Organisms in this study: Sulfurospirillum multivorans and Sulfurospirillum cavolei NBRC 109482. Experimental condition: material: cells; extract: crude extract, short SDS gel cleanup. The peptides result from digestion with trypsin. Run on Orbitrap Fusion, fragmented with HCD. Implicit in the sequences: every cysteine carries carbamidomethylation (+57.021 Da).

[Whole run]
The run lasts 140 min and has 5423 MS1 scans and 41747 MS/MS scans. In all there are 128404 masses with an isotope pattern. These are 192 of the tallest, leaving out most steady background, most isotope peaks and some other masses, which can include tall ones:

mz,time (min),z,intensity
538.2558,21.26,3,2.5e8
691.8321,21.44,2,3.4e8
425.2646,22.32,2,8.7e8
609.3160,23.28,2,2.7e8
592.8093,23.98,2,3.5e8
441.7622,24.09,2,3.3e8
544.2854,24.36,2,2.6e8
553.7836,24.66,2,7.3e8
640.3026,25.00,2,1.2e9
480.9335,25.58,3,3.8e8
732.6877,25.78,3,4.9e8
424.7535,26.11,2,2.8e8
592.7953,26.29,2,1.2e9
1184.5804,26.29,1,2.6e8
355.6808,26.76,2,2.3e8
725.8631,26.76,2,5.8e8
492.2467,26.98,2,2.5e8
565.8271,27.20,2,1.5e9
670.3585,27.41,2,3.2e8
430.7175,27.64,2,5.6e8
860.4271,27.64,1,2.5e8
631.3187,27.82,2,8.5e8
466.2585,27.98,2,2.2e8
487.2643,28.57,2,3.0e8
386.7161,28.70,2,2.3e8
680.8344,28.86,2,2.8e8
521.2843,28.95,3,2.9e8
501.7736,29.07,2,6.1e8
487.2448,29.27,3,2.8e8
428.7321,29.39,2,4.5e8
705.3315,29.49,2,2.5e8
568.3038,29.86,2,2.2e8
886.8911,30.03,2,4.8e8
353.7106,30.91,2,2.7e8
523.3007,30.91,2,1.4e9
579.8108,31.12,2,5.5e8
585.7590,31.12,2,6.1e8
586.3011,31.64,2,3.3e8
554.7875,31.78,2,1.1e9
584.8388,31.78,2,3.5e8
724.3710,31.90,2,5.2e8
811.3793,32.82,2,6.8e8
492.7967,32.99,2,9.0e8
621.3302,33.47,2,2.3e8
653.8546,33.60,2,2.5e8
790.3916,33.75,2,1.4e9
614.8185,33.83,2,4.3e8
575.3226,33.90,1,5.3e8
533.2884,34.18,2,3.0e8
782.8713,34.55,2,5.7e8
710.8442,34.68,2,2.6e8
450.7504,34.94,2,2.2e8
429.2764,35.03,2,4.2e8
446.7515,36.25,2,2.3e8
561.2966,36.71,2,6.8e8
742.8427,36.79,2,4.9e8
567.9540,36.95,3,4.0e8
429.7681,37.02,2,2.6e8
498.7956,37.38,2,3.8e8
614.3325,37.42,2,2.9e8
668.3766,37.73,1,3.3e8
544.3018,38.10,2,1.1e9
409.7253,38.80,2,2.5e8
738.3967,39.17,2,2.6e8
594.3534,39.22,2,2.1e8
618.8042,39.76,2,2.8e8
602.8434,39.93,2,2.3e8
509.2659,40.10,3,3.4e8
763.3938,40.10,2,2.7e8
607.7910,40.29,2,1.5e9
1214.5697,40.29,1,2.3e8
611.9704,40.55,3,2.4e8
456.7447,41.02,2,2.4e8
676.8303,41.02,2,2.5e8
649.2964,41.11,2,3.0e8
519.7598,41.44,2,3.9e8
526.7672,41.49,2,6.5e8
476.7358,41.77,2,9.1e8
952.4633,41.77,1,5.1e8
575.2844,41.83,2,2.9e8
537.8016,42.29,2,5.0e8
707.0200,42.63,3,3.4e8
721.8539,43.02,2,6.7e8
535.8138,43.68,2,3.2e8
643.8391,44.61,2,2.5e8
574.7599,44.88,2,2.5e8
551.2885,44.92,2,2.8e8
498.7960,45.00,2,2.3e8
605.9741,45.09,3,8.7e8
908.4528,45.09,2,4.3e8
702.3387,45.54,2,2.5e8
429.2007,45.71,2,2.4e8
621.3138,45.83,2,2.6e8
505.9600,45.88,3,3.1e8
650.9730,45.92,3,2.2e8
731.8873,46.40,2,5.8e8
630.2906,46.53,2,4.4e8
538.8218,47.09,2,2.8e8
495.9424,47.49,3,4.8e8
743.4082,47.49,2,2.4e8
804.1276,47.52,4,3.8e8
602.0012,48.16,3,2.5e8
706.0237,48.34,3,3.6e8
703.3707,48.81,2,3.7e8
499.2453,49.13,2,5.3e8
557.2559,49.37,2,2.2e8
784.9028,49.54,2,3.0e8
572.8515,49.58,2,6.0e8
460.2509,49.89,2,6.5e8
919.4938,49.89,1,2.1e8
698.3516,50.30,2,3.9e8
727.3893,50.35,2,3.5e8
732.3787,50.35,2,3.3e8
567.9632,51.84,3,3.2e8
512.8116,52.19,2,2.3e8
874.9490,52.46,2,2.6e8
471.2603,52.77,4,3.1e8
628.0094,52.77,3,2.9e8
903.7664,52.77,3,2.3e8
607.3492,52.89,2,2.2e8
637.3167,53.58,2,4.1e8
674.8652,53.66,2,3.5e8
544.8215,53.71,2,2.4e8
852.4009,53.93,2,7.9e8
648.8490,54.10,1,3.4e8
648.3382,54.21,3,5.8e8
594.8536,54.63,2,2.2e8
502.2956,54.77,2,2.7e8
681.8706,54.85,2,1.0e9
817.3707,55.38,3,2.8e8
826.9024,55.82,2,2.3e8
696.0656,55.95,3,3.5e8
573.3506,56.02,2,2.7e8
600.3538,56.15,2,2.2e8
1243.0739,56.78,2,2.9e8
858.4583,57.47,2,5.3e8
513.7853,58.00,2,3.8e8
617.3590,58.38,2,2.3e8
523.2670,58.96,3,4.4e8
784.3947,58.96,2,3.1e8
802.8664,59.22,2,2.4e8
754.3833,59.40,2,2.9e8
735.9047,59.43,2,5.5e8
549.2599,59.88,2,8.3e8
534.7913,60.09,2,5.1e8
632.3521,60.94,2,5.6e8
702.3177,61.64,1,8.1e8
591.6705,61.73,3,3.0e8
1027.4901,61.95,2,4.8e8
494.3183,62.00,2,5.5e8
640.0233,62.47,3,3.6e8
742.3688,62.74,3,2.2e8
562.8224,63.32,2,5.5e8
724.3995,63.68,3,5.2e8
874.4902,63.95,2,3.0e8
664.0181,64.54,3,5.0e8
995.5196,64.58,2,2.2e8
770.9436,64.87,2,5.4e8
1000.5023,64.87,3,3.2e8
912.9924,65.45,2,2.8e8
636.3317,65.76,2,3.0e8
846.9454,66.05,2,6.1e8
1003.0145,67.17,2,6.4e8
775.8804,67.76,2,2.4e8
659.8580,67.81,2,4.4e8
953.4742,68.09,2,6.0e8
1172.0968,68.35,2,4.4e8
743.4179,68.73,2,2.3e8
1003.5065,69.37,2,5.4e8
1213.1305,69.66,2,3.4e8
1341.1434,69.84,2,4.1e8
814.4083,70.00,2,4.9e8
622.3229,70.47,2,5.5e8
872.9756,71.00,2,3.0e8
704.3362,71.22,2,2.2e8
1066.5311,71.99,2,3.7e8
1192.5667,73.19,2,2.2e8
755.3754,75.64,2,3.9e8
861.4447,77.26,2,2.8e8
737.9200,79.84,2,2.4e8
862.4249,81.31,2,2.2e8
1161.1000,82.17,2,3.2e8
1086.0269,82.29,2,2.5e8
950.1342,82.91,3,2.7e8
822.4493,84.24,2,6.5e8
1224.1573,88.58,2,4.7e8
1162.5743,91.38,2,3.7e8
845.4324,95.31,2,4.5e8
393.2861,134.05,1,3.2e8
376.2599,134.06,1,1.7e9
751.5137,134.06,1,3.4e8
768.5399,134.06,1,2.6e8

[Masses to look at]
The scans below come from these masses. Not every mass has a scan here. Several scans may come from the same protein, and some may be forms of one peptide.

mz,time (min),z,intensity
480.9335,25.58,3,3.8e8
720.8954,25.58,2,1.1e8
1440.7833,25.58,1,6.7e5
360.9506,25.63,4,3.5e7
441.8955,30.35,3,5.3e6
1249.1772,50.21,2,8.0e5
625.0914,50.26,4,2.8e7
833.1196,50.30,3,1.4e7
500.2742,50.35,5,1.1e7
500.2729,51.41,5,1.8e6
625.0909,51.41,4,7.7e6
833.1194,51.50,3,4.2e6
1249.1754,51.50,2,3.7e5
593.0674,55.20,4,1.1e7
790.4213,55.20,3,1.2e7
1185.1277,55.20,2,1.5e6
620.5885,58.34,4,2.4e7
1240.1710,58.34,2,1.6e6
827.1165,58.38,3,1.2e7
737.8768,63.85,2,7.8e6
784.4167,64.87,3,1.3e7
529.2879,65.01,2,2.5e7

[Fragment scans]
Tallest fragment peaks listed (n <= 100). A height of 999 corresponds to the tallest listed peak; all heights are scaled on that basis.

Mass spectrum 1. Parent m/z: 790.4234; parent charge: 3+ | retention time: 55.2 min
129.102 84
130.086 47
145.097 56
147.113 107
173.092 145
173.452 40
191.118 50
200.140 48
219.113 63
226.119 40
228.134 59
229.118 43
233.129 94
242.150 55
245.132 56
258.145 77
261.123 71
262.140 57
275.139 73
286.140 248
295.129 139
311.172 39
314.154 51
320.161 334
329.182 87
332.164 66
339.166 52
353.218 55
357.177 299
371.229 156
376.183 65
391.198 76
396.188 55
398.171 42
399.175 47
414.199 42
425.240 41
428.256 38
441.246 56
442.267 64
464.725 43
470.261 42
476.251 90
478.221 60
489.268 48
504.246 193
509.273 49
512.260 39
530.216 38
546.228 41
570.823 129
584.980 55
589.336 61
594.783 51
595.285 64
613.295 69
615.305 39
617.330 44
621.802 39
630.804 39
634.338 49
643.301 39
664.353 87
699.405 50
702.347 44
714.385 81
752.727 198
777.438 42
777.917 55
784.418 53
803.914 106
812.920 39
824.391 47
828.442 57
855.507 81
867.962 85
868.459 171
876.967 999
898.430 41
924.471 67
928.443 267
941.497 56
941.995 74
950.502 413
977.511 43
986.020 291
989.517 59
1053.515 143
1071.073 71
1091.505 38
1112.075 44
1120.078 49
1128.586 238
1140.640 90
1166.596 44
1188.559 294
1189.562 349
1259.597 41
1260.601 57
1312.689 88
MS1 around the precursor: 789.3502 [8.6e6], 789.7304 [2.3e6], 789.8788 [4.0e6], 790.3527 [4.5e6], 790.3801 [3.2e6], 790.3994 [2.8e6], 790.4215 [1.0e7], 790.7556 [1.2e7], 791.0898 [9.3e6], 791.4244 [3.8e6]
Top candidate: IN[Deamidated]GLAFPTNKGDGLDRPILNDK (prob. 99%)
Annotation:
* 129.102 = y1-H2O
* 130.086 = y1-NH3
* 147.113 = y1
* 191.118 = int(AF-CO)
* 200.140 = int(LN-CO)
* 219.113 = int(AF)
* 228.134 = int(LN)
* 229.118 = b2
* 242.150 = int(GLA)
* 258.145 = a3
* 262.140 = y2
* 286.140 = b3
* 357.177 = int(N[Deamidated]GLA)
* 376.183 = y3
* 428.256 = y7++
* 441.246 = int(PTNK)
* 442.267 = a5
* 470.261 = b5
* 489.268 = y4
* 570.823 = y10++
* 589.336 = a6
* 613.295 = int(PTNKGD)
* 617.330 = b6
* 699.405 = y6
* 714.385 = b7
* 752.727 = y21+++
* 777.917 = y14++
* 784.418 = p-H2O+++
* 828.442 = y15++
* 855.507 = y7
* 867.962 = y16-H2O++
* 868.459 = y16-NH3++
* 876.967 = y16++
* 941.497 = y17-H2O++
* 941.995 = y17-NH3++
* 950.502 = y17++
* 977.511 = y18-NH3++
* 986.020 = y18++
* 1071.073 = y20++
* 1112.075 = b21++
* 1120.078 = y21-NH3++
* 1128.586 = y21++
* 1140.640 = y10
* 1312.689 = y12

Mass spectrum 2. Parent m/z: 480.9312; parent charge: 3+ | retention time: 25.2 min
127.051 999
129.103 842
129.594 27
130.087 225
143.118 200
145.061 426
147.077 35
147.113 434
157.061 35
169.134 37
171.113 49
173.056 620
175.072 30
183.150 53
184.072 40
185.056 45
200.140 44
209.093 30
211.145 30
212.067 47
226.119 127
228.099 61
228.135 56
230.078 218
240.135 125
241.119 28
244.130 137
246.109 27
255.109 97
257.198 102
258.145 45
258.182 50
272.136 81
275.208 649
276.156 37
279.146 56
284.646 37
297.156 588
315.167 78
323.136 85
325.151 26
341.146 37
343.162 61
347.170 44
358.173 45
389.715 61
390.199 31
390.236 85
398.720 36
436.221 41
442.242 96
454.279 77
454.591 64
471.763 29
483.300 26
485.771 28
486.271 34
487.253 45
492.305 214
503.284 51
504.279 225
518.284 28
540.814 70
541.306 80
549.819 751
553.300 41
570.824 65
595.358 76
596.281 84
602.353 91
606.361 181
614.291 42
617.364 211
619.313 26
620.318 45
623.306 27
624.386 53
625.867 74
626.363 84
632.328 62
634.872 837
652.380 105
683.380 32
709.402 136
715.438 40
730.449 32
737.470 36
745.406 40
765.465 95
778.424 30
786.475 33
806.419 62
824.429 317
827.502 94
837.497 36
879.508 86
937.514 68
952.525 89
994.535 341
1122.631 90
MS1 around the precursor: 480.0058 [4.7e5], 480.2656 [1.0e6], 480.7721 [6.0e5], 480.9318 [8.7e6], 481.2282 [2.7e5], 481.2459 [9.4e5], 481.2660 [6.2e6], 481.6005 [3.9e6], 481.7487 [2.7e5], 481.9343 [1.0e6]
Top candidate: GDGLDRPILNDKK (prob. 99%)
Annotation:
* 129.103 = y1-H2O
* 129.594 = y2-NH3++
* 130.087 = y1-NH3
* 143.118 = int(GL-CO)
* 145.061 = a2
* 147.113 = y1
* 171.113 = int(GL)
* 173.056 = b2
* 183.150 = int(PI-CO)
* 200.140 = int(LN-CO)
* 211.145 = int(PI)
* 212.067 = b3-H2O
* 228.135 = int(LN)
* 230.078 = b3
* 244.130 = y4-NH3++
* 257.198 = y2-H2O
* 258.182 = y2-NH3
* 272.136 = int(DR)
* 275.208 = y2
* 315.167 = a4
* 325.151 = b4-H2O
* 343.162 = b4
* 347.170 = b7-H2O++
* 358.173 = int(NDK)
* 390.236 = y3
* 442.242 = int(GLDR)
* 483.300 = y8-H2O++
* 486.271 = y4-H2O
* 487.253 = y4-NH3
* 492.305 = y8++
* 504.279 = y4
* 540.814 = y9-H2O++
* 541.306 = y9-NH3++
* 549.819 = y9++
* 553.300 = int(PILND)
* 596.281 = b6-H2O
* 606.361 = y10++
* 614.291 = b6
* 617.364 = y5
* 625.867 = y11-H2O++
* 626.363 = y11-NH3++
* 634.872 = y11++
* 683.380 = y12-H2O++
* 730.449 = y6
* 806.419 = b8-H2O
* 824.429 = b8
* 827.502 = y7
* 937.514 = b9
Probably co-isolated: SSAIVLNEK (2+), giving b2 175.072, b3 246.109, y2 276.156, y3 390.199, y4 503.284, y5 602.353, y6 715.438, y7 786.475

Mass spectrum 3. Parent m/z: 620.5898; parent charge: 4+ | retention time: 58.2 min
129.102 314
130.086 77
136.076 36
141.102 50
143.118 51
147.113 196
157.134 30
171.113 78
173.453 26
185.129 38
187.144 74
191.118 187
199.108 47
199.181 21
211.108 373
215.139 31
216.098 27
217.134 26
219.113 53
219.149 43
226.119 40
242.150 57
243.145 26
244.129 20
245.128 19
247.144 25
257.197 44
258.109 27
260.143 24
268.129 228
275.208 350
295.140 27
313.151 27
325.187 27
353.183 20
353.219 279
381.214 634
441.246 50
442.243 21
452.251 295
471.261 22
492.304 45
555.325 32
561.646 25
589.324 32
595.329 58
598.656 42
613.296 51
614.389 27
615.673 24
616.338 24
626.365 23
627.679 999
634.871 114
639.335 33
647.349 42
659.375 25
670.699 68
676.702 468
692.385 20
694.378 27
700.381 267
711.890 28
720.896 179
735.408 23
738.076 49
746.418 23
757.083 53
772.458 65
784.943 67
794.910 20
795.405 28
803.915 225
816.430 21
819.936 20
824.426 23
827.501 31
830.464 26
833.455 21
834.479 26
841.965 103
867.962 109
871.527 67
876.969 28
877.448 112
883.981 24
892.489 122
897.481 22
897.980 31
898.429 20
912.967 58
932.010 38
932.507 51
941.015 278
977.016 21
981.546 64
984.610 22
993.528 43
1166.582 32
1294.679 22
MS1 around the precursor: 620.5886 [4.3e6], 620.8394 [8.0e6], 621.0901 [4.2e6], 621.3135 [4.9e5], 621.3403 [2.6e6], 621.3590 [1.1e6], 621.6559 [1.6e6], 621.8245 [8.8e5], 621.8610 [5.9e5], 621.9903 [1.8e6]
Relative to scan 2, the neutral mass is about 1038.56 Da heavier. Recurring here: that scan's y1, y2, y7, y8++ and y11++.
Top candidate: IN[Ammonia-loss]GLAFPTNKGDGLDRPILNDKK (prob. 75%)
Annotation:
* 129.102 = y1-H2O
* 130.086 = y1-NH3
* 143.118 = int(GL-CO)
* 147.113 = y1
* 157.134 = int(LA-CO)
* 171.113 = int(GL)
* 185.129 = int(LA)
* 191.118 = int(AF-CO)
* 199.108 = int(PT)
* 211.108 = b2
* 216.098 = int(TN)
* 217.134 = int(FP-CO)
* 219.113 = int(AF)
* 242.150 = int(GLA)
* 243.145 = int(NK)
* 244.129 = y4-NH3++
* 245.128 = int(FP)
* 257.197 = y2-H2O
* 268.129 = b3
* 275.208 = y2
* 295.140 = int(PTN-H2O)
* 313.151 = int(PTN)
* 353.219 = a4
* 381.214 = b4
* 441.246 = int(PTNK)
* 442.243 = int(GLDR)
* 452.251 = b5
* 471.261 = int(LNDK)
* 492.304 = y8++
* 561.646 = y15+++
* 595.329 = y16+++
* 613.296 = int(PTNKGD)
* 616.338 = p-NH3++++
* 627.679 = y17+++
* 634.871 = y11++
* 676.702 = y18+++
* 692.385 = y12++
* 700.381 = y19+++
* 711.890 = y13-H2O++
* 720.896 = y13++
* 738.076 = y20+++
* 757.083 = y21+++
* 784.943 = y14++
* 827.501 = y7
* 833.455 = y15-NH3++
* 841.965 = y15++
* 883.981 = y16-NH3++
* 892.489 = y16++
* 932.507 = y17-NH3++
* 941.015 = y17++

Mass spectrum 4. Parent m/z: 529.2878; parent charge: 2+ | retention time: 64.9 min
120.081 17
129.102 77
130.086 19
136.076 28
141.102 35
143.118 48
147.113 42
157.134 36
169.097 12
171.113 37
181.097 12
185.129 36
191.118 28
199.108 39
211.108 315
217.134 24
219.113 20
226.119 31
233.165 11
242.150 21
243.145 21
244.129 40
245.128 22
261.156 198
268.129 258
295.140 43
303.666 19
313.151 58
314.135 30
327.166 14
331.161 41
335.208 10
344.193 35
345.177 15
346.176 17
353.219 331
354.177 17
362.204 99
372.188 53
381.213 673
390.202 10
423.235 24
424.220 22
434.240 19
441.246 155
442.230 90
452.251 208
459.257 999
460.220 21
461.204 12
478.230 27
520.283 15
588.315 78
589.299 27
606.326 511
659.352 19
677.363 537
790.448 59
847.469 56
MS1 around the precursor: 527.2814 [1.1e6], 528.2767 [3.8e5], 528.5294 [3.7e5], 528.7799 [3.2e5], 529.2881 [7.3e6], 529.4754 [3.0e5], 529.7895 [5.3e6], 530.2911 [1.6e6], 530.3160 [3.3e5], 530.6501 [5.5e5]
Top candidate: IN[Ammonia-loss]GLAFPTNK (prob. 75%)
Annotation:
* 120.081 = imm(F)
* 129.102 = y1-H2O
* 130.086 = y1-NH3
* 143.118 = int(GL-CO)
* 147.113 = y1
* 157.134 = int(LA-CO)
* 171.113 = int(GL)
* 181.097 = int(PT-H2O)
* 185.129 = int(LA)
* 191.118 = int(AF-CO)
* 199.108 = int(PT)
* 211.108 = b2
* 217.134 = int(FP-CO)
* 219.113 = int(AF)
* 242.150 = int(GLA)
* 243.145 = y2-H2O
* 244.129 = y2-NH3
* 245.128 = int(FP)
* 261.156 = y2
* 268.129 = b3
* 295.140 = int(PTN-H2O)
* 303.666 = y5++
* 313.151 = int(PTN)
* 344.193 = y3-H2O
* 345.177 = y3-NH3
* 346.176 = int(FPT)
* 353.219 = a4
* 362.204 = y3
* 381.213 = b4
* 434.240 = b5-H2O
* 441.246 = y4-H2O
* 442.230 = y4-NH3
* 452.251 = b5
* 459.257 = y4
* 460.220 = int(FPTN)
* 520.283 = p-H2O++
* 588.315 = y5-H2O
* 589.299 = y5-NH3
* 606.326 = y5
* 659.352 = y6-H2O
* 677.363 = y6
* 790.448 = y7
* 847.469 = y8

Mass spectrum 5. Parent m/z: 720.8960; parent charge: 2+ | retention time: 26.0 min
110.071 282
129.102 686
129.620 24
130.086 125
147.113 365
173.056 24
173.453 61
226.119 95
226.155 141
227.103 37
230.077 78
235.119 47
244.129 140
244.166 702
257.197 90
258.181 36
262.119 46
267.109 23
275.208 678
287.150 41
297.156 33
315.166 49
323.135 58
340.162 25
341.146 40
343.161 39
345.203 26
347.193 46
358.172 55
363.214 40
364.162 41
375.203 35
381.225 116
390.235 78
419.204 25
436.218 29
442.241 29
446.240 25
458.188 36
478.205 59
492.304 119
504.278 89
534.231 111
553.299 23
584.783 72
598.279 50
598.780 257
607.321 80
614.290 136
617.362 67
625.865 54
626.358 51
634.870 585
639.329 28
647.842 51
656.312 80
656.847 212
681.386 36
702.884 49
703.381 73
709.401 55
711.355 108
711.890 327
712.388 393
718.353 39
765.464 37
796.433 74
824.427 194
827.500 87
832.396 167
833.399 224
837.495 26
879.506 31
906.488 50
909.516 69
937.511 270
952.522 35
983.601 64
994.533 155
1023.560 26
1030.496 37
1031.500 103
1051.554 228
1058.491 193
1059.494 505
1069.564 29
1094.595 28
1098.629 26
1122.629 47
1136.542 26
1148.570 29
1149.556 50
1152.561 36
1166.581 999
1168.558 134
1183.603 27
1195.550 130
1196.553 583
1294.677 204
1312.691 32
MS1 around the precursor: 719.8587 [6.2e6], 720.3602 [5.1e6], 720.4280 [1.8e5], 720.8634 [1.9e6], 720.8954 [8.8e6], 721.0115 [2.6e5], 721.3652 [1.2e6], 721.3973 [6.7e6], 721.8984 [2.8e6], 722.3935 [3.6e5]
The same neutral mass as scan 2, at another charge. Recurring here: that scan's y1, y2, y3, y4, y5, y7, y8++ and y11++.
Top candidate: GDGLDRPILNDKK (prob. 99%)
Annotation:
* 129.102 = y1-H2O
* 130.086 = y1-NH3
* 147.113 = y1
* 173.056 = b2
* 230.077 = b3
* 244.129 = int(DK)
* 257.197 = y2-H2O
* 258.181 = y2-NH3
* 275.208 = y2
* 315.166 = a4
* 343.161 = b4
* 358.172 = int(NDK)
* 390.235 = y3
* 442.241 = int(GLDR)
* 458.188 = b5
* 492.304 = y8++
* 504.278 = y4
* 553.299 = int(PILND)
* 614.290 = b6
* 617.362 = y5
* 625.865 = y11-H2O++
* 626.358 = y11-NH3++
* 634.870 = y11++
* 639.329 = b12-NH3++
* 647.842 = b12++
* 711.890 = p-H2O++
* 712.388 = p-NH3++
* 796.433 = a8
* 824.427 = b8
* 827.500 = y7
* 909.516 = a9
* 937.511 = b9
* 983.601 = y8
* 1023.560 = a10
* 1051.554 = b10
* 1098.629 = y9
* 1148.570 = b11-H2O
* 1149.556 = b11-NH3
* 1166.581 = b11
* 1294.677 = b12
Probably co-isolated: FRDDALNPEHPK (2+), giving y2 244.166, y3 381.225, b3 419.204, b4 534.231, y5 607.321, b6 718.353, b7 832.396, b9 1058.491, b10 1195.550

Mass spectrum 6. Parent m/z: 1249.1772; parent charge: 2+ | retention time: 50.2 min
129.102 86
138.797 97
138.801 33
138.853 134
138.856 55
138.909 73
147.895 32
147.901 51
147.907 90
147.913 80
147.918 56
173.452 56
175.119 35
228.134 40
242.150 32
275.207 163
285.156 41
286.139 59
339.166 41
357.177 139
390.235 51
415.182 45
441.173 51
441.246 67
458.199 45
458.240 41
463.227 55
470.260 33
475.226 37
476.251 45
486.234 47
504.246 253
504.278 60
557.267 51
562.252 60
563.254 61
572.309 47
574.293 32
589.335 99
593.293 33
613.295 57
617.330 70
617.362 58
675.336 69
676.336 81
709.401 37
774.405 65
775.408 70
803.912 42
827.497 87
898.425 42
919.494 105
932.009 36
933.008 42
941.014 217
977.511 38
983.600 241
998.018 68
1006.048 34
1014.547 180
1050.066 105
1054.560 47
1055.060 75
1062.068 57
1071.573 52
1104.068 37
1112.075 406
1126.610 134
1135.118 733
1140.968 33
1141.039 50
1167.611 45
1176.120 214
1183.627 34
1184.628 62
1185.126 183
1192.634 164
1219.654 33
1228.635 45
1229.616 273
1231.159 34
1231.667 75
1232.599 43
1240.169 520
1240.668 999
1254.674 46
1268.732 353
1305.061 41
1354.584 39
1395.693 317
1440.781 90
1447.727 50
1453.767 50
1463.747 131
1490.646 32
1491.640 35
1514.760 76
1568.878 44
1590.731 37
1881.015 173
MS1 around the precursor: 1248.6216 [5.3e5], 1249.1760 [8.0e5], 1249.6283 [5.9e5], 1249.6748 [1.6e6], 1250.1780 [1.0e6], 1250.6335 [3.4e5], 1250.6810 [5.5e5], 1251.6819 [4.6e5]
Relative to scan 1, the neutral mass is about 128.09 Da heavier. Shared peaks include that scan's b3, b5, b6 and b21++. Moved by the same mass: scan 1's y1 to 275.207 (y2 here), y2 to 390.235 (y3 here), y3 to 504.278 (y4 here), y4 to 617.362 (y5 here), y6 to 827.497 (y7 here).
Top candidate: IN[Deamidated]GLAFPTNKGDGLDRPILNDKK (prob. 98%)
Annotation:
* 129.102 = y1-H2O
* 228.134 = int(LN)
* 242.150 = int(GLA)
* 275.207 = y2
* 286.139 = b3
* 357.177 = int(N[Deamidated]GLA)
* 390.235 = y3
* 441.246 = int(PTNK)
* 470.260 = b5
* 504.278 = y4
* 589.335 = a6
* 613.295 = int(PTNKGD)
* 617.330 = b6
* 617.362 = y5
* 827.497 = y7
* 983.600 = y8
* 1014.547 = y18++
* 1050.066 = y19++
* 1054.560 = b20++
* 1055.060 = b20++ M+1
* 1112.075 = b21++
* 1126.610 = y21-NH3++
* 1135.118 = y21++
* 1167.611 = b22-NH3++
* 1176.120 = b22++
* 1183.627 = y22-H2O++
* 1192.634 = y22++
* 1229.616 = b12
* 1240.169 = p-H2O++
* 1240.668 = p-NH3++
* 1268.732 = y11
* 1440.781 = y13
* 1514.760 = b15
* 1568.878 = y14

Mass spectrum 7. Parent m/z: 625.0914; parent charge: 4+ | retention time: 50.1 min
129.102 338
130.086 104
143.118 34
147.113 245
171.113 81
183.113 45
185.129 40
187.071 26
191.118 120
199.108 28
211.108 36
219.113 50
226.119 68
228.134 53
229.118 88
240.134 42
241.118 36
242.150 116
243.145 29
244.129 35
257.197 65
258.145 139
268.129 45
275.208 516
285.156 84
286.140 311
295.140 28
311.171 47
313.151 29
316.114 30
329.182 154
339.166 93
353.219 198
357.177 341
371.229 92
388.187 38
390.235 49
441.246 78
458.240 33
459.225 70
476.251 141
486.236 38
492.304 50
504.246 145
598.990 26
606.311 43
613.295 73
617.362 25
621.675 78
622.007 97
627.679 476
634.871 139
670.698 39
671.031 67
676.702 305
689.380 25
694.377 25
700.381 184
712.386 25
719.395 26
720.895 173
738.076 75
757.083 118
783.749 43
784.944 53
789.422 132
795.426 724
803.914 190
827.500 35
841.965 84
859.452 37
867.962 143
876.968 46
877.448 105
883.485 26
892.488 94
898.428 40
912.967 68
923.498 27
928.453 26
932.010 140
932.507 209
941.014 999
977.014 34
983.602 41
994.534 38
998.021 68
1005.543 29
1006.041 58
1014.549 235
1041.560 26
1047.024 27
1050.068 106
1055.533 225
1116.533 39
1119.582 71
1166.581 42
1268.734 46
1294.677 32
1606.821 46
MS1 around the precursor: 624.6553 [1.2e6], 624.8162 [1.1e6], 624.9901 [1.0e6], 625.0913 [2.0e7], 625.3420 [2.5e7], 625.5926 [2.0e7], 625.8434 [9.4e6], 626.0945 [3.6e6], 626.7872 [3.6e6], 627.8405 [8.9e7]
Same neutral mass as scan 6, in a different charge state and at about the same time. Shared peaks include that scan's y2, y3, y5, y7, y8, y11, y18++ and y19++.
Top candidate: IN[Deamidated]GLAFPTNKGDGLDRPILNDKK (prob. 95%)
Annotation:
* 129.102 = y1-H2O
* 130.086 = y1-NH3
* 143.118 = int(GL-CO)
* 147.113 = y1
* 171.113 = int(GL)
* 185.129 = int(LA)
* 191.118 = int(AF-CO)
* 199.108 = int(PT)
* 211.108 = b2-H2O
* 219.113 = int(AF)
* 228.134 = int(LN)
* 229.118 = b2
* 242.150 = int(GLA)
* 243.145 = int(NK)
* 244.129 = y4-NH3++
* 257.197 = y2-H2O
* 258.145 = a3
* 268.129 = b3-H2O
* 275.208 = y2
* 286.140 = b3
* 295.140 = int(PTN-H2O)
* 313.151 = int(PTN)
* 357.177 = int(N[Deamidated]GLA)
* 390.235 = y3
* 441.246 = int(PTNK)
* 492.304 = y8++
* 606.311 = b12-H2O++
* 613.295 = int(PTNKGD)
* 617.362 = y5
* 634.871 = y11++
* 676.702 = y18+++
* 700.381 = y19+++
* 712.386 = y13-NH3++
* 720.895 = y13++
* 738.076 = y20+++
* 757.083 = y21+++
* 784.944 = y14++
* 795.426 = y22+++
* 827.500 = y7
* 841.965 = y15++
* 883.485 = y16-H2O++
* 892.488 = y16++
* 932.507 = y17-NH3++
* 983.602 = y8
* 1005.543 = y18-H2O++
* 1006.041 = y18-NH3++
* 1014.549 = y18++
* 1041.560 = y19-NH3++
* 1050.068 = y19++
* 1268.734 = y11

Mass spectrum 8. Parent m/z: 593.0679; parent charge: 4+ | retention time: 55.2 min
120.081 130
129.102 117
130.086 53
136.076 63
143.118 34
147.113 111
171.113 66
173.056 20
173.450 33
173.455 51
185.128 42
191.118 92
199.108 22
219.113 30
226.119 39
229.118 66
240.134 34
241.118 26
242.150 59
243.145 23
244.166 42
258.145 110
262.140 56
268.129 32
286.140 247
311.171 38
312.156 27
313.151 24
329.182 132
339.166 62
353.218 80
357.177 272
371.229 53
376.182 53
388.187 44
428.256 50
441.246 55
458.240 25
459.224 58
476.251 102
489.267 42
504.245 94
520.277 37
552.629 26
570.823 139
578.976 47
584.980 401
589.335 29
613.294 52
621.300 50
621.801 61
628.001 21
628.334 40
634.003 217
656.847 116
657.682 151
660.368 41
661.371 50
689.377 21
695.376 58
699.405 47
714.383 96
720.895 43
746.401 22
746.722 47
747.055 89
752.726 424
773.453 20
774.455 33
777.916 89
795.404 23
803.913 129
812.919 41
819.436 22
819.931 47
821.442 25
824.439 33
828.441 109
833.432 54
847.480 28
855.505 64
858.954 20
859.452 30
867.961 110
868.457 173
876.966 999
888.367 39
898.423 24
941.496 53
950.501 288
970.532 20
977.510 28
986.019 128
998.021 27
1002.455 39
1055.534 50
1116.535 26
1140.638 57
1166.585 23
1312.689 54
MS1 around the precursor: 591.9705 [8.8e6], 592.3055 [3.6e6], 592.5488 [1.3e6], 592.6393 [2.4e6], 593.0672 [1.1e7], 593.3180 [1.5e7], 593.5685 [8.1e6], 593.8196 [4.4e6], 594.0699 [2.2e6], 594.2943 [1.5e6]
The same neutral mass as scan 1, in a different charge state and at about the same time. The peaks in common include that scan's y10++, y12, y14++, y15++, y16++, y17++, y18++ and y21+++.
Top candidate: IN[Deamidated]GLAFPTNKGDGLDRPILNDK (prob. 98%)
Annotation:
* 120.081 = imm(F)
* 129.102 = y1-H2O
* 130.086 = y1-NH3
* 143.118 = int(GL-CO)
* 147.113 = y1
* 171.113 = int(GL)
* 173.056 = int(N[Deamidated]G)
* 185.128 = int(LA)
* 191.118 = int(AF-CO)
* 199.108 = int(PT)
* 219.113 = int(AF)
* 229.118 = b2
* 242.150 = int(GLA)
* 243.145 = int(NK)
* 258.145 = a3
* 262.140 = y2
* 268.129 = b3-H2O
* 286.140 = b3
* 313.151 = int(PTN)
* 357.177 = int(N[Deamidated]GLA)
* 376.182 = y3
* 428.256 = y7++
* 441.246 = int(PTNK)
* 489.267 = y4
* 520.277 = b10-H2O++
* 552.629 = y15+++
* 570.823 = y10++
* 584.980 = y16+++
* 613.294 = int(PTNKGD)
* 628.334 = y11++
* 634.003 = y17+++
* 656.847 = y12++
* 657.682 = y18+++
* 695.376 = y19+++
* 699.405 = y6
* 714.383 = b7
* 720.895 = y13++
* 752.726 = y21+++
* 777.916 = y14++
* 819.436 = y15-H2O++
* 819.931 = y15-NH3++
* 828.441 = y15++
* 855.505 = y7
* 867.961 = y16-H2O++
* 868.457 = y16-NH3++
* 876.966 = y16++
* 941.496 = y17-H2O++
* 950.501 = y17++
* 970.532 = y8
* 977.510 = y18-NH3++
* 986.019 = y18++
* 1140.638 = y10
* 1312.689 = y12

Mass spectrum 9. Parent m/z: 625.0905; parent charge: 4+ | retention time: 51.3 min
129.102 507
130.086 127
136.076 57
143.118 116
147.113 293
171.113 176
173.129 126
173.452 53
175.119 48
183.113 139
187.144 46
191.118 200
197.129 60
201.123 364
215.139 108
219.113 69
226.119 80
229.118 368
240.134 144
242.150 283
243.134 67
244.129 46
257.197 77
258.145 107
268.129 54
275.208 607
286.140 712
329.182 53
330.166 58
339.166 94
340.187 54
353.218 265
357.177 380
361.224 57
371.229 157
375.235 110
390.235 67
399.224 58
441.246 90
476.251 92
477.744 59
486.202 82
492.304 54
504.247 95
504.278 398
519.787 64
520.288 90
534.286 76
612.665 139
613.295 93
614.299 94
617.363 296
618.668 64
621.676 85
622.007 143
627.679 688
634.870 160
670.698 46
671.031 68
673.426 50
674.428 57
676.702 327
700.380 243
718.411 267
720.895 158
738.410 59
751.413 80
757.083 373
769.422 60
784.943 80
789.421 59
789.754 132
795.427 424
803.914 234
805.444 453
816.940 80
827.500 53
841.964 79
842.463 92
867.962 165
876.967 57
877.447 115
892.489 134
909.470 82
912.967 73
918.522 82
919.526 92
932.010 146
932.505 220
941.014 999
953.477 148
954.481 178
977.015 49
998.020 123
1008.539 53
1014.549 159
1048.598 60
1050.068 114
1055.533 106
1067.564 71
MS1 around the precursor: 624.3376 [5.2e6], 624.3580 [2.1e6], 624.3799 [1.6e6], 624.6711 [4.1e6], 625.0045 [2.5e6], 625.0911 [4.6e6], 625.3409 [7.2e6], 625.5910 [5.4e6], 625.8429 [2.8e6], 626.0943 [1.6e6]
The same precursor as scan 7. Shared peaks include that scan's y15++, y16++, y18++, y18+++, y19++, y19+++, y21+++ and y22+++.
Top candidate: IN[Deamidated]GLAFPTNKGDGLDRPILNDKK (prob. 98%)
Annotation:
* 129.102 = y1-H2O
* 130.086 = y1-NH3
* 143.118 = int(GL-CO)
* 147.113 = y1
* 171.113 = int(GL)
* 191.118 = int(AF-CO)
* 201.123 = a2
* 219.113 = int(AF)
* 229.118 = b2
* 242.150 = int(GLA)
* 244.129 = y4-NH3++
* 257.197 = y2-H2O
* 258.145 = a3
* 268.129 = b3-H2O
* 275.208 = y2
* 286.140 = b3
* 357.177 = int(N[Deamidated]GLA)
* 371.229 = a4
* 390.235 = y3
* 399.224 = b4
* 441.246 = int(PTNK)
* 492.304 = y8++
* 504.278 = y4
* 520.288 = b10-H2O++
* 613.295 = int(PTNKGD)
* 617.363 = y5
* 634.870 = y11++
* 676.702 = y18+++
* 700.380 = y19+++
* 720.895 = y13++
* 757.083 = y21+++
* 784.943 = y14++
* 795.427 = y22+++
* 827.500 = y7
* 841.964 = y15++
* 842.463 = y15++ M+1
* 892.489 = y16++
* 932.505 = y17-NH3++
* 1014.549 = y18++
* 1050.068 = y19++

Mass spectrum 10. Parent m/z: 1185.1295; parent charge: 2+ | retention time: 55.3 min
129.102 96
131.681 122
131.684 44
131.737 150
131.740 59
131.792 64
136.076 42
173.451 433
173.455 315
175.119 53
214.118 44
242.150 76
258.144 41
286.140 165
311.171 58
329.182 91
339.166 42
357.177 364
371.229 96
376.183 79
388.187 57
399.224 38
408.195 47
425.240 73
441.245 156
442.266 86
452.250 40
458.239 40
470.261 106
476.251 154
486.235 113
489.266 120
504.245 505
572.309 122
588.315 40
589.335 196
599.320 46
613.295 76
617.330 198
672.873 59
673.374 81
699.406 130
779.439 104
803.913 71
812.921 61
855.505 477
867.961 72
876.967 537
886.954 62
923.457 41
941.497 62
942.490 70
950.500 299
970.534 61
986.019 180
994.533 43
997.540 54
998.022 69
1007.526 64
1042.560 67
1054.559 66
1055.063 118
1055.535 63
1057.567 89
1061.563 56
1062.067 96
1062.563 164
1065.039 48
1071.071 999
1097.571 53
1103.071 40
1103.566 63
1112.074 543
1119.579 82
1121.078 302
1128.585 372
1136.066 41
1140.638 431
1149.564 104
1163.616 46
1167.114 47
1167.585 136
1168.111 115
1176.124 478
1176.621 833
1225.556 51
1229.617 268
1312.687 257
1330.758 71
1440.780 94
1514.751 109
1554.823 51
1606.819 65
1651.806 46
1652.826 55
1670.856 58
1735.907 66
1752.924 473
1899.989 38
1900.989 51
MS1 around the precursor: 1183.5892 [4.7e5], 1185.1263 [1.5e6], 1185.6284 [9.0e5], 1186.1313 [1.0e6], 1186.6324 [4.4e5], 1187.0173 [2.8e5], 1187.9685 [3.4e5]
The same neutral mass as scan 8, at another charge and at about the same time. Shared peaks include that scan's y6, y7, y8, y10, y12, y16++, y17++ and y18++.
Top candidate: IN[Deamidated]GLAFPTNKGDGLDRPILNDK (prob. 99%)
Annotation:
* 129.102 = y1-H2O
* 242.150 = int(GLA)
* 258.144 = a3
* 286.140 = b3
* 357.177 = int(N[Deamidated]GLA)
* 371.229 = a4
* 376.183 = y3
* 399.224 = b4
* 441.245 = int(PTNK)
* 442.266 = a5
* 452.250 = b5-H2O
* 470.261 = b5
* 489.266 = y4
* 589.335 = a6
* 599.320 = b6-H2O
* 613.295 = int(PTNKGD)
* 617.330 = b6
* 699.406 = y6
* 855.505 = y7
* 867.961 = y16-H2O++
* 876.967 = y16++
* 941.497 = y17-H2O++
* 950.500 = y17++
* 970.534 = y8
* 986.019 = y18++
* 997.540 = b19++
* 1042.560 = y19++
* 1054.559 = b20++
* 1055.063 = b20++ M+1
* 1057.567 = b10
* 1062.067 = y20-H2O++
* 1062.563 = y20-NH3++
* 1071.071 = y20++
* 1097.571 = b11-NH3
* 1103.071 = b21-H2O++
* 1103.566 = b21-NH3++
* 1112.074 = b21++
* 1119.579 = y21-H2O++
* 1128.585 = y21++
* 1140.638 = y10
* 1176.124 = p-H2O++
* 1176.621 = p-NH3++
* 1229.617 = b12
* 1312.687 = y12
* 1440.780 = y13
* 1514.751 = b15
* 1554.823 = y14
* 1652.826 = b16-H2O
* 1670.856 = b16
* 1735.907 = y16-NH3
* 1752.924 = y16
* 1899.989 = y17
* 1900.989 = y17 M+1

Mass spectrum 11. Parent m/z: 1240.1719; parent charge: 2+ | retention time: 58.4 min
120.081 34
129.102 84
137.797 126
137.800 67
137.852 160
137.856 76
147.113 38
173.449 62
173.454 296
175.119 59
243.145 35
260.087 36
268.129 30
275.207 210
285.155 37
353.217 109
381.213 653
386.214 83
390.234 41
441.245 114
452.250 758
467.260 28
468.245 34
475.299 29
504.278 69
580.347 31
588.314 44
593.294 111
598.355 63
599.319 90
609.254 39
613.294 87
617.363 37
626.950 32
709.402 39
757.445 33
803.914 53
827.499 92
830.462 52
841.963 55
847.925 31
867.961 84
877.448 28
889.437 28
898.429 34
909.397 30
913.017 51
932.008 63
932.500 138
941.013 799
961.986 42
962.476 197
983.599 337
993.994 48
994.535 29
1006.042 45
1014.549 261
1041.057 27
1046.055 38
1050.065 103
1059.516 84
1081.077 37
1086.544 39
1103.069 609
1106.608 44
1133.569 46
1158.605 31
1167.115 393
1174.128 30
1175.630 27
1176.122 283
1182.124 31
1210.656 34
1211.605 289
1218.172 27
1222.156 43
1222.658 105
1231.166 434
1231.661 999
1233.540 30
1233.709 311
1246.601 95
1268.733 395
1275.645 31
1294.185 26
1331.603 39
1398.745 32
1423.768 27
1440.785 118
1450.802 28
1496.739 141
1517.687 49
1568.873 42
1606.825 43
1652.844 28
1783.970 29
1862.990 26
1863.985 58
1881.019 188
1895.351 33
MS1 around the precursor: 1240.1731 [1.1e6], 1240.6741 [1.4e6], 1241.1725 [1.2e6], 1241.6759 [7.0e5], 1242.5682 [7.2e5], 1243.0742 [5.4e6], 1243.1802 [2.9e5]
Relative to scan 9, the neutral mass is about 18.00 Da lighter. Shared peaks include that scan's y2, y3, y4, y5, y7, y15++, y18++ and y19++. Moved by the same mass: that scan's b3 to 268.129, b4 to 381.213.
Top candidate: IN[Ammonia-loss]GLAFPTNKGDGLDRPILNDKK (prob. 70%)
Annotation:
* 120.081 = imm(F)
* 129.102 = y1-H2O
* 147.113 = y1
* 243.145 = int(NK)
* 268.129 = b3
* 275.207 = y2
* 353.217 = a4
* 381.213 = b4
* 390.234 = y3
* 441.245 = int(PTNK)
* 452.250 = b5
* 504.278 = y4
* 599.319 = b6
* 613.294 = int(PTNKGD)
* 617.363 = y5
* 827.499 = y7
* 841.963 = y15++
* 932.500 = y17-NH3++
* 941.013 = y17++
* 983.599 = y8
* 1006.042 = y18-NH3++
* 1014.549 = y18++
* 1041.057 = y19-H2O++
* 1050.065 = y19++
* 1103.069 = b21++
* 1106.608 = y20++
* 1158.605 = b22-NH3++
* 1167.115 = b22++
* 1211.605 = b12
* 1231.166 = p-H2O++
* 1231.661 = p-NH3++
* 1268.733 = y11
* 1440.785 = y13
* 1496.739 = b15
* 1568.873 = y14
* 1652.844 = b16
* 1783.970 = y16
* 1862.990 = b18
* 1863.985 = y17-NH3
* 1881.019 = y17

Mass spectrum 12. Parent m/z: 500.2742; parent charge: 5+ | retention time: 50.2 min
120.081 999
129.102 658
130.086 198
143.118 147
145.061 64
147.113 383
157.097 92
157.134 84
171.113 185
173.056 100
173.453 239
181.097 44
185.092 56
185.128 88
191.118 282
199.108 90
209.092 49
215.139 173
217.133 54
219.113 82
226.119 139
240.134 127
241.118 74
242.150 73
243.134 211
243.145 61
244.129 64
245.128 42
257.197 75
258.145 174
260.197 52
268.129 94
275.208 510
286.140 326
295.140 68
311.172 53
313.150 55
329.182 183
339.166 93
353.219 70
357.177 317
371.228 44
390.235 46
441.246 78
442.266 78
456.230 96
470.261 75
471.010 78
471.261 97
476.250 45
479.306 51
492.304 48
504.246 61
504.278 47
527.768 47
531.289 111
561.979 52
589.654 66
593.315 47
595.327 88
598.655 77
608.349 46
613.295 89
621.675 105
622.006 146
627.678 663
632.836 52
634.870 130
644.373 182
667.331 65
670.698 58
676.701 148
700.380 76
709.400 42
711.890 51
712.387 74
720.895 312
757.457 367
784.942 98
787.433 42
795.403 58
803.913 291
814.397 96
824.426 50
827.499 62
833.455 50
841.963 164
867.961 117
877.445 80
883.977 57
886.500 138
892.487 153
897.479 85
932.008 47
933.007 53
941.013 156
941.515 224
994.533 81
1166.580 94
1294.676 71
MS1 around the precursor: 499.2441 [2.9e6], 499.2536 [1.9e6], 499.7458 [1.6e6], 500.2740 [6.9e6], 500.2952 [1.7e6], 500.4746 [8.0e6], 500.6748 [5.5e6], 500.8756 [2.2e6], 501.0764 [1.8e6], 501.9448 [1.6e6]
Same neutral mass as scan 9, in a different charge state. The peaks in common include scan 9's y8++, y11++, y13++, y14++, y15++, y16++, y18+++ and y19+++.
Top candidate: IN[Deamidated]GLAFPTNKGDGLDRPILNDKK (prob. 98%)
Annotation:
* 120.081 = imm(F)
* 129.102 = y1-H2O
* 130.086 = y1-NH3
* 143.118 = int(GL-CO)
* 145.061 = int(N[Deamidated]G-CO)
* 147.113 = y1
* 157.134 = int(LA-CO)
* 171.113 = int(GL)
* 173.056 = int(N[Deamidated]G)
* 181.097 = int(PT-H2O)
* 185.128 = int(LA)
* 191.118 = int(AF-CO)
* 199.108 = int(PT)
* 217.133 = int(FP-CO)
* 219.113 = int(AF)
* 242.150 = int(GLA)
* 243.145 = int(NK)
* 244.129 = y4-NH3++
* 245.128 = int(FP)
* 257.197 = y2-H2O
* 258.145 = a3
* 268.129 = b3-H2O
* 275.208 = y2
* 286.140 = b3
* 295.140 = int(PTN-H2O)
* 313.150 = int(PTN)
* 357.177 = int(N[Deamidated]GLA)
* 390.235 = y3
* 441.246 = int(PTNK)
* 442.266 = a5
* 470.261 = b5
* 492.304 = y8++
* 504.278 = y4
* 595.327 = y16+++
* 613.295 = int(PTNKGD)
* 634.870 = y11++
* 676.701 = y18+++
* 700.380 = y19+++
* 711.890 = y13-H2O++
* 712.387 = y13-NH3++
* 720.895 = y13++
* 784.942 = y14++
* 827.499 = y7
* 833.455 = y15-NH3++
* 841.963 = y15++
* 883.977 = y16-NH3++
* 892.487 = y16++

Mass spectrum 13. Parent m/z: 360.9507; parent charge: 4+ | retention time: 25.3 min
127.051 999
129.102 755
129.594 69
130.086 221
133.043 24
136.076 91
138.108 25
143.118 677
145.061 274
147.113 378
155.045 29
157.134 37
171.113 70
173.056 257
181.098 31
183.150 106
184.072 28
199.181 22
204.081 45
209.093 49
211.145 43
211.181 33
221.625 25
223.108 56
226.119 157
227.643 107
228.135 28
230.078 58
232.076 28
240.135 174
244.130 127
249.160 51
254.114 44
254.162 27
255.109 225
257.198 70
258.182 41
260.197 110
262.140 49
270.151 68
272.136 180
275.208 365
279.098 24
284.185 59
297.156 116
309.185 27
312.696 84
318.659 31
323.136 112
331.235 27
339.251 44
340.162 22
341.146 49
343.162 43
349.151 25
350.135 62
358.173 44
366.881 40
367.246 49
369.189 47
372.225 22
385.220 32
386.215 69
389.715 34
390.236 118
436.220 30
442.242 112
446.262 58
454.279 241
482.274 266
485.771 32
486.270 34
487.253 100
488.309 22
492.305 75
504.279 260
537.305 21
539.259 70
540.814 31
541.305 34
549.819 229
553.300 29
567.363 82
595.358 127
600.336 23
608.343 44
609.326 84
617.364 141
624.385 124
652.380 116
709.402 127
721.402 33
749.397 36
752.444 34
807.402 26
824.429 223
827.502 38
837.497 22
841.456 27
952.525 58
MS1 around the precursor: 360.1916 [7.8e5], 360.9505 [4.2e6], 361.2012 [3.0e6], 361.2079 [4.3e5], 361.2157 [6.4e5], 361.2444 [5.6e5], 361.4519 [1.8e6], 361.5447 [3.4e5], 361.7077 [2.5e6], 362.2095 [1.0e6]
Same neutral mass as scan 2, in a different charge state and at about the same time. Shared peaks include that scan's y1, y2, y3, y4, y5, y7, y8++ and y9++.
Top candidate: GDGLDRPILNDKK (prob. 99%)
Annotation:
* 129.102 = y1-H2O
* 129.594 = y2-NH3++
* 130.086 = y1-NH3
* 138.108 = y2++
* 145.061 = a2
* 147.113 = y1
* 155.045 = b2-H2O
* 173.056 = b2
* 230.078 = b3
* 244.130 = y4-NH3++
* 257.198 = y2-H2O
* 258.182 = y2-NH3
* 275.208 = y2
* 309.185 = y5++
* 343.162 = b4
* 358.173 = int(NDK)
* 366.881 = y9+++
* 367.246 = int(RPI)
* 369.189 = int(DRP)
* 372.225 = y3-H2O
* 385.220 = int(LDR)
* 390.236 = y3
* 442.242 = int(GLDR)
* 482.274 = int(LDRP)
* 486.270 = y4-H2O
* 487.253 = y4-NH3
* 492.305 = y8++
* 504.279 = y4
* 540.814 = y9-H2O++
* 541.305 = y9-NH3++
* 549.819 = y9++
* 553.300 = int(PILND)
* 600.336 = y5-NH3
* 617.364 = y5
* 807.402 = b8-NH3
* 824.429 = b8
* 827.502 = y7

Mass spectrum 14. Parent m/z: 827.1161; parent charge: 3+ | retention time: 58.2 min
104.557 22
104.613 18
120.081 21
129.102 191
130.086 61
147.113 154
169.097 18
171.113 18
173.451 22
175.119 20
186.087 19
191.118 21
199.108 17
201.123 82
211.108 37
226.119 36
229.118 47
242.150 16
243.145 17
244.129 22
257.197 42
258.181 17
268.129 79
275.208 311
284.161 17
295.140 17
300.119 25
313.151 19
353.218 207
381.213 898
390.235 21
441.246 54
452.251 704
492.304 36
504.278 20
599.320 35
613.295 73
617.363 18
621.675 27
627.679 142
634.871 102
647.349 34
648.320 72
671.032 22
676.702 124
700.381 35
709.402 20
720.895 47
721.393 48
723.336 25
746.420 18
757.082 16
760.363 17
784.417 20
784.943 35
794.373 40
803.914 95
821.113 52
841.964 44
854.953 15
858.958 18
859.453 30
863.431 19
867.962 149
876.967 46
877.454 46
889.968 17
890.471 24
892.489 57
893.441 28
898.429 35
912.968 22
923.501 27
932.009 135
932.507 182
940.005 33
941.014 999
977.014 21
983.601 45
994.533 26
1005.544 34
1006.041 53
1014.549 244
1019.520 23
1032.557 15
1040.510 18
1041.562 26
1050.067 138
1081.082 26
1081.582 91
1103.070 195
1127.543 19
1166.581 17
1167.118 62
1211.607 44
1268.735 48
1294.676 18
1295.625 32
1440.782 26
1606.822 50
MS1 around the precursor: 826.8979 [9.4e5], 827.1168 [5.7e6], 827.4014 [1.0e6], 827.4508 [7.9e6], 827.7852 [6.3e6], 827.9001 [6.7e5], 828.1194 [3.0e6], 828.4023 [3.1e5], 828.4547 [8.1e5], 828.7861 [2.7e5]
Relative to scan 9, the neutral mass is about 18.01 Da lighter. The peaks in common include scan 9's y11++, y13++, y14++, y15++, y16++, y18++, y19++ and y21+++. Shifted by that mass: scan 9's b2 to 211.108, b3 to 268.129, b4 to 381.213.
Top candidate: IN[Ammonia-loss]GLAFPTNKGDGLDRPILNDKK (prob. 70%)
Annotation:
* 120.081 = imm(F)
* 129.102 = y1-H2O
* 130.086 = y1-NH3
* 147.113 = y1
* 171.113 = int(GL)
* 199.108 = int(PT)
* 201.123 = int(LD-CO)
* 211.108 = b2
* 229.118 = int(LD)
* 242.150 = int(GLA)
* 243.145 = int(NK)
* 244.129 = y4-NH3++
* 257.197 = y2-H2O
* 258.181 = y2-NH3
* 268.129 = b3
* 275.208 = y2
* 295.140 = int(PTN-H2O)
* 313.151 = int(PTN)
* 353.218 = a4
* 381.213 = b4
* 390.235 = y3
* 441.246 = int(PTNK)
* 452.251 = b5
* 492.304 = y8++
* 504.278 = y4
* 599.320 = b6
* 613.295 = int(PTNKGD)
* 617.363 = y5
* 634.871 = y11++
* 720.895 = y13++
* 721.393 = y13++ M+1
* 757.082 = y21+++
* 784.943 = y14++
* 821.113 = p-H2O+++
* 841.964 = y15++
* 892.489 = y16++
* 932.507 = y17-NH3++
* 941.014 = y17++
* 983.601 = y8
* 1005.544 = y18-H2O++
* 1006.041 = y18-NH3++
* 1014.549 = y18++
* 1041.562 = y19-NH3++
* 1050.067 = y19++
* 1103.070 = b21++
* 1167.118 = b22++
* 1211.607 = b12
* 1268.735 = y11
* 1440.782 = y13

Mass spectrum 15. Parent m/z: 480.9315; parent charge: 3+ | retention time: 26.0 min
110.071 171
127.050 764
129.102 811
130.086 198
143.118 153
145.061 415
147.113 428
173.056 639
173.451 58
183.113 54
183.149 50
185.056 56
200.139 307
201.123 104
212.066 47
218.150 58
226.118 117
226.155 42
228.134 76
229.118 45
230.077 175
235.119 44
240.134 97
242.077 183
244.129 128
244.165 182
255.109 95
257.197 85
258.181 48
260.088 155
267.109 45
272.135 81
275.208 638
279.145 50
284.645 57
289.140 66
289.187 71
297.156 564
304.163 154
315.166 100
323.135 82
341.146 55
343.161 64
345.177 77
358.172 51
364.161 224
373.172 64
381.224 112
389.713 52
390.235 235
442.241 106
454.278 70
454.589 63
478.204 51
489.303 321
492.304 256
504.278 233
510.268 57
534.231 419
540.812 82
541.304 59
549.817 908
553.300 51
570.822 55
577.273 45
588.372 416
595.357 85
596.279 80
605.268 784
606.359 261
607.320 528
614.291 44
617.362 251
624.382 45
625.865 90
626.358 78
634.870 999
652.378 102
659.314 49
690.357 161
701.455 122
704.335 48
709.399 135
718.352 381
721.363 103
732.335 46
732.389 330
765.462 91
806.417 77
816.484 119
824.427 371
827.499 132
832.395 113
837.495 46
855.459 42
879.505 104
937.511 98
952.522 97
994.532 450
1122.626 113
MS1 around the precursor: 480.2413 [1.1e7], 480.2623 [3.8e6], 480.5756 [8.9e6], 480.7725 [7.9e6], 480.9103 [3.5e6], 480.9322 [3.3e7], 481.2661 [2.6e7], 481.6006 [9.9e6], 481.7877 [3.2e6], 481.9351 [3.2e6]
The same precursor as scan 2. Shared peaks include scan 2's y3, y4, y5, y7, y8++, y9++, y10++ and y11++.
Top candidate: GDGLDRPILNDKK (prob. 99%)
Annotation:
* 129.102 = y1-H2O
* 130.086 = y1-NH3
* 145.061 = a2
* 147.113 = y1
* 173.056 = b2
* 212.066 = b3-H2O
* 230.077 = b3
* 244.129 = y4-NH3++
* 257.197 = y2-H2O
* 258.181 = y2-NH3
* 275.208 = y2
* 315.166 = a4
* 343.161 = b4
* 358.172 = int(NDK)
* 390.235 = y3
* 442.241 = int(GLDR)
* 492.304 = y8++
* 504.278 = y4
* 540.812 = y9-H2O++
* 541.304 = y9-NH3++
* 549.817 = y9++
* 553.300 = int(PILND)
* 596.279 = b6-H2O
* 606.359 = y10++
* 614.291 = b6
* 617.362 = y5
* 625.865 = y11-H2O++
* 626.358 = y11-NH3++
* 634.870 = y11++
* 806.417 = b8-H2O
* 824.427 = b8
* 827.499 = y7
* 937.511 = b9
Probably co-isolated: FRDDALNPEHPK (3+), giving y2 244.165, y3 381.224, y4 510.268, b4 534.231, b5 605.268, y5 607.320, b6 718.352, y6 721.363, b7 832.395

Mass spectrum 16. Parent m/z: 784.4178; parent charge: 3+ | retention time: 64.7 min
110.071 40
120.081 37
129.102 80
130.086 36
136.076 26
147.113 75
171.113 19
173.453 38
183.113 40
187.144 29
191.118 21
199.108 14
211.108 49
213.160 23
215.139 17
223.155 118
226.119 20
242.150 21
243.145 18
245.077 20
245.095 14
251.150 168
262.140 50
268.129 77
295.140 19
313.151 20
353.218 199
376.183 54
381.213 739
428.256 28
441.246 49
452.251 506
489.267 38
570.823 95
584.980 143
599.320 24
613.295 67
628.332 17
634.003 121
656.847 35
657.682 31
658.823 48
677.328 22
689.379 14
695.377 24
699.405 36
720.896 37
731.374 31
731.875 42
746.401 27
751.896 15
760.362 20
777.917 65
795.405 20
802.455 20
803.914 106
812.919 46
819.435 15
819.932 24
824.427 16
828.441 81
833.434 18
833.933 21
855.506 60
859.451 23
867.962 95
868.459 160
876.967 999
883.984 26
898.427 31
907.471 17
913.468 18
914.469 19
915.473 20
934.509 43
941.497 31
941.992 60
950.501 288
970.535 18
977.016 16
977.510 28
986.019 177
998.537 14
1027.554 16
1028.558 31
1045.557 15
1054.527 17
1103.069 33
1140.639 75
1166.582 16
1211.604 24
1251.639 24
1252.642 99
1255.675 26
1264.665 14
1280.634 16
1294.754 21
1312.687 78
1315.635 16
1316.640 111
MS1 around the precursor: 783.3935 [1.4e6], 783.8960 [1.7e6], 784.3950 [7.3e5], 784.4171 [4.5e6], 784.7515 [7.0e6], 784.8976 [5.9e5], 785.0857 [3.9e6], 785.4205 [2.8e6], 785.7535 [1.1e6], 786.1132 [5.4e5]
Relative to scan 8, this peptide measures about 18.01 Da lighter. The peaks in common include that scan's y12++, y13++, y14++, y15++, y16++, y17++, y18++ and y19+++. Moved by the same mass: that scan's b2 to 211.108, b3 to 268.129.
Top candidate: IN[Ammonia-loss]GLAFPTNKGDGLDRPILNDK (prob. 70%)
Annotation:
* 120.081 = imm(F)
* 129.102 = y1-H2O
* 130.086 = y1-NH3
* 147.113 = y1
* 171.113 = int(GL)
* 183.113 = a2
* 199.108 = int(PT)
* 211.108 = b2
* 242.150 = int(GLA)
* 243.145 = int(NK)
* 262.140 = y2
* 268.129 = b3
* 295.140 = int(PTN-H2O)
* 313.151 = int(PTN)
* 353.218 = a4
* 376.183 = y3
* 381.213 = b4
* 428.256 = y7++
* 441.246 = int(PTNK)
* 452.251 = b5
* 489.267 = y4
* 570.823 = y10++
* 599.320 = b6
* 613.295 = int(PTNKGD)
* 628.332 = y11++
* 656.847 = y12++
* 695.377 = y19+++
* 699.405 = y6
* 720.896 = y13++
* 777.917 = y14++
* 819.435 = y15-H2O++
* 819.932 = y15-NH3++
* 828.441 = y15++
* 855.506 = y7
* 867.962 = y16-H2O++
* 868.459 = y16-NH3++
* 876.967 = y16++
* 941.497 = y17-H2O++
* 941.992 = y17-NH3++
* 950.501 = y17++
* 970.535 = y8
* 977.016 = y18-H2O++
* 977.510 = y18-NH3++
* 986.019 = y18++
* 1045.557 = b20++
* 1103.069 = b21++
* 1140.639 = y10
* 1211.604 = b12
* 1255.675 = y11
* 1312.687 = y12

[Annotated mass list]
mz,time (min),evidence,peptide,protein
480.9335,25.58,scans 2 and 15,GDGLDRPILNDKK,Aldehyde oxidoreductase (A0AA86AMD8)
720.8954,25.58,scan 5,GDGLDRPILNDKK,Aldehyde oxidoreductase (A0AA86AMD8)
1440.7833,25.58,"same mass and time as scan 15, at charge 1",GDGLDRPILNDKK,Aldehyde oxidoreductase (A0AA86AMD8)
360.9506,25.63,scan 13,GDGLDRPILNDKK,Aldehyde oxidoreductase (A0AA86AMD8)
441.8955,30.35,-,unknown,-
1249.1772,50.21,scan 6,IN[Deamidated]GLAFPTNKGDGLDRPILNDKK,Aldehyde oxidoreductase (A0AA86AMD8)
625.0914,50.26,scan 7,IN[Deamidated]GLAFPTNKGDGLDRPILNDKK,Aldehyde oxidoreductase (A0AA86AMD8)
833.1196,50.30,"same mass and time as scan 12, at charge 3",IN[Deamidated]GLAFPTNKGDGLDRPILNDKK,Aldehyde oxidoreductase (A0AA86AMD8)
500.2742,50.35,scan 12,IN[Deamidated]GLAFPTNKGDGLDRPILNDKK,Aldehyde oxidoreductase (A0AA86AMD8)
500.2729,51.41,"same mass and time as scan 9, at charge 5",IN[Deamidated]GLAFPTNKGDGLDRPILNDKK,Aldehyde oxidoreductase (A0AA86AMD8)
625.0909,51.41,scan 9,IN[Deamidated]GLAFPTNKGDGLDRPILNDKK,Aldehyde oxidoreductase (A0AA86AMD8)
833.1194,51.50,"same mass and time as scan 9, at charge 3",IN[Deamidated]GLAFPTNKGDGLDRPILNDKK,Aldehyde oxidoreductase (A0AA86AMD8)
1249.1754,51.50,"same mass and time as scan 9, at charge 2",IN[Deamidated]GLAFPTNKGDGLDRPILNDKK,Aldehyde oxidoreductase (A0AA86AMD8)
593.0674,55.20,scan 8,IN[Deamidated]GLAFPTNKGDGLDRPILNDK,Aldehyde oxidoreductase (A0AA86AMD8)
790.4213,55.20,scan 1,IN[Deamidated]GLAFPTNKGDGLDRPILNDK,Aldehyde oxidoreductase (A0AA86AMD8)
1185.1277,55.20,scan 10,IN[Deamidated]GLAFPTNKGDGLDRPILNDK,Aldehyde oxidoreductase (A0AA86AMD8)
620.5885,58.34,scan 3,IN[Ammonia-loss]GLAFPTNKGDGLDRPILNDKK (uncertain),"Aldehyde oxidoreductase (A0AA86AMD8), if the peptide is right"
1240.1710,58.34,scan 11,IN[Ammonia-loss]GLAFPTNKGDGLDRPILNDKK (uncertain),"Aldehyde oxidoreductase (A0AA86AMD8), if the peptide is right"
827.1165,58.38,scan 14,IN[Ammonia-loss]GLAFPTNKGDGLDRPILNDKK (uncertain),"Aldehyde oxidoreductase (A0AA86AMD8), if the peptide is right"
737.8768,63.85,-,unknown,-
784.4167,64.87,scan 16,IN[Ammonia-loss]GLAFPTNKGDGLDRPILNDK (uncertain),"Aldehyde oxidoreductase (A0AA86AMD8), if the peptide is right"
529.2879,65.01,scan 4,IN[Ammonia-loss]GLAFPTNK (uncertain),"Aldehyde oxidoreductase (A0AA86AMD8), if the peptide is right"

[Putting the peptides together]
- Scans 1, 2, 5, 6, 7, 8, 9, 10, 12, 13 and 15: 3 peptides of Aldehyde oxidoreductase (SMUL_2101, A0AA86AMD8). These scans cover residues 251-273 of its 906 residues. Scans 3, 4, 11, 14 and 16 may belong here too.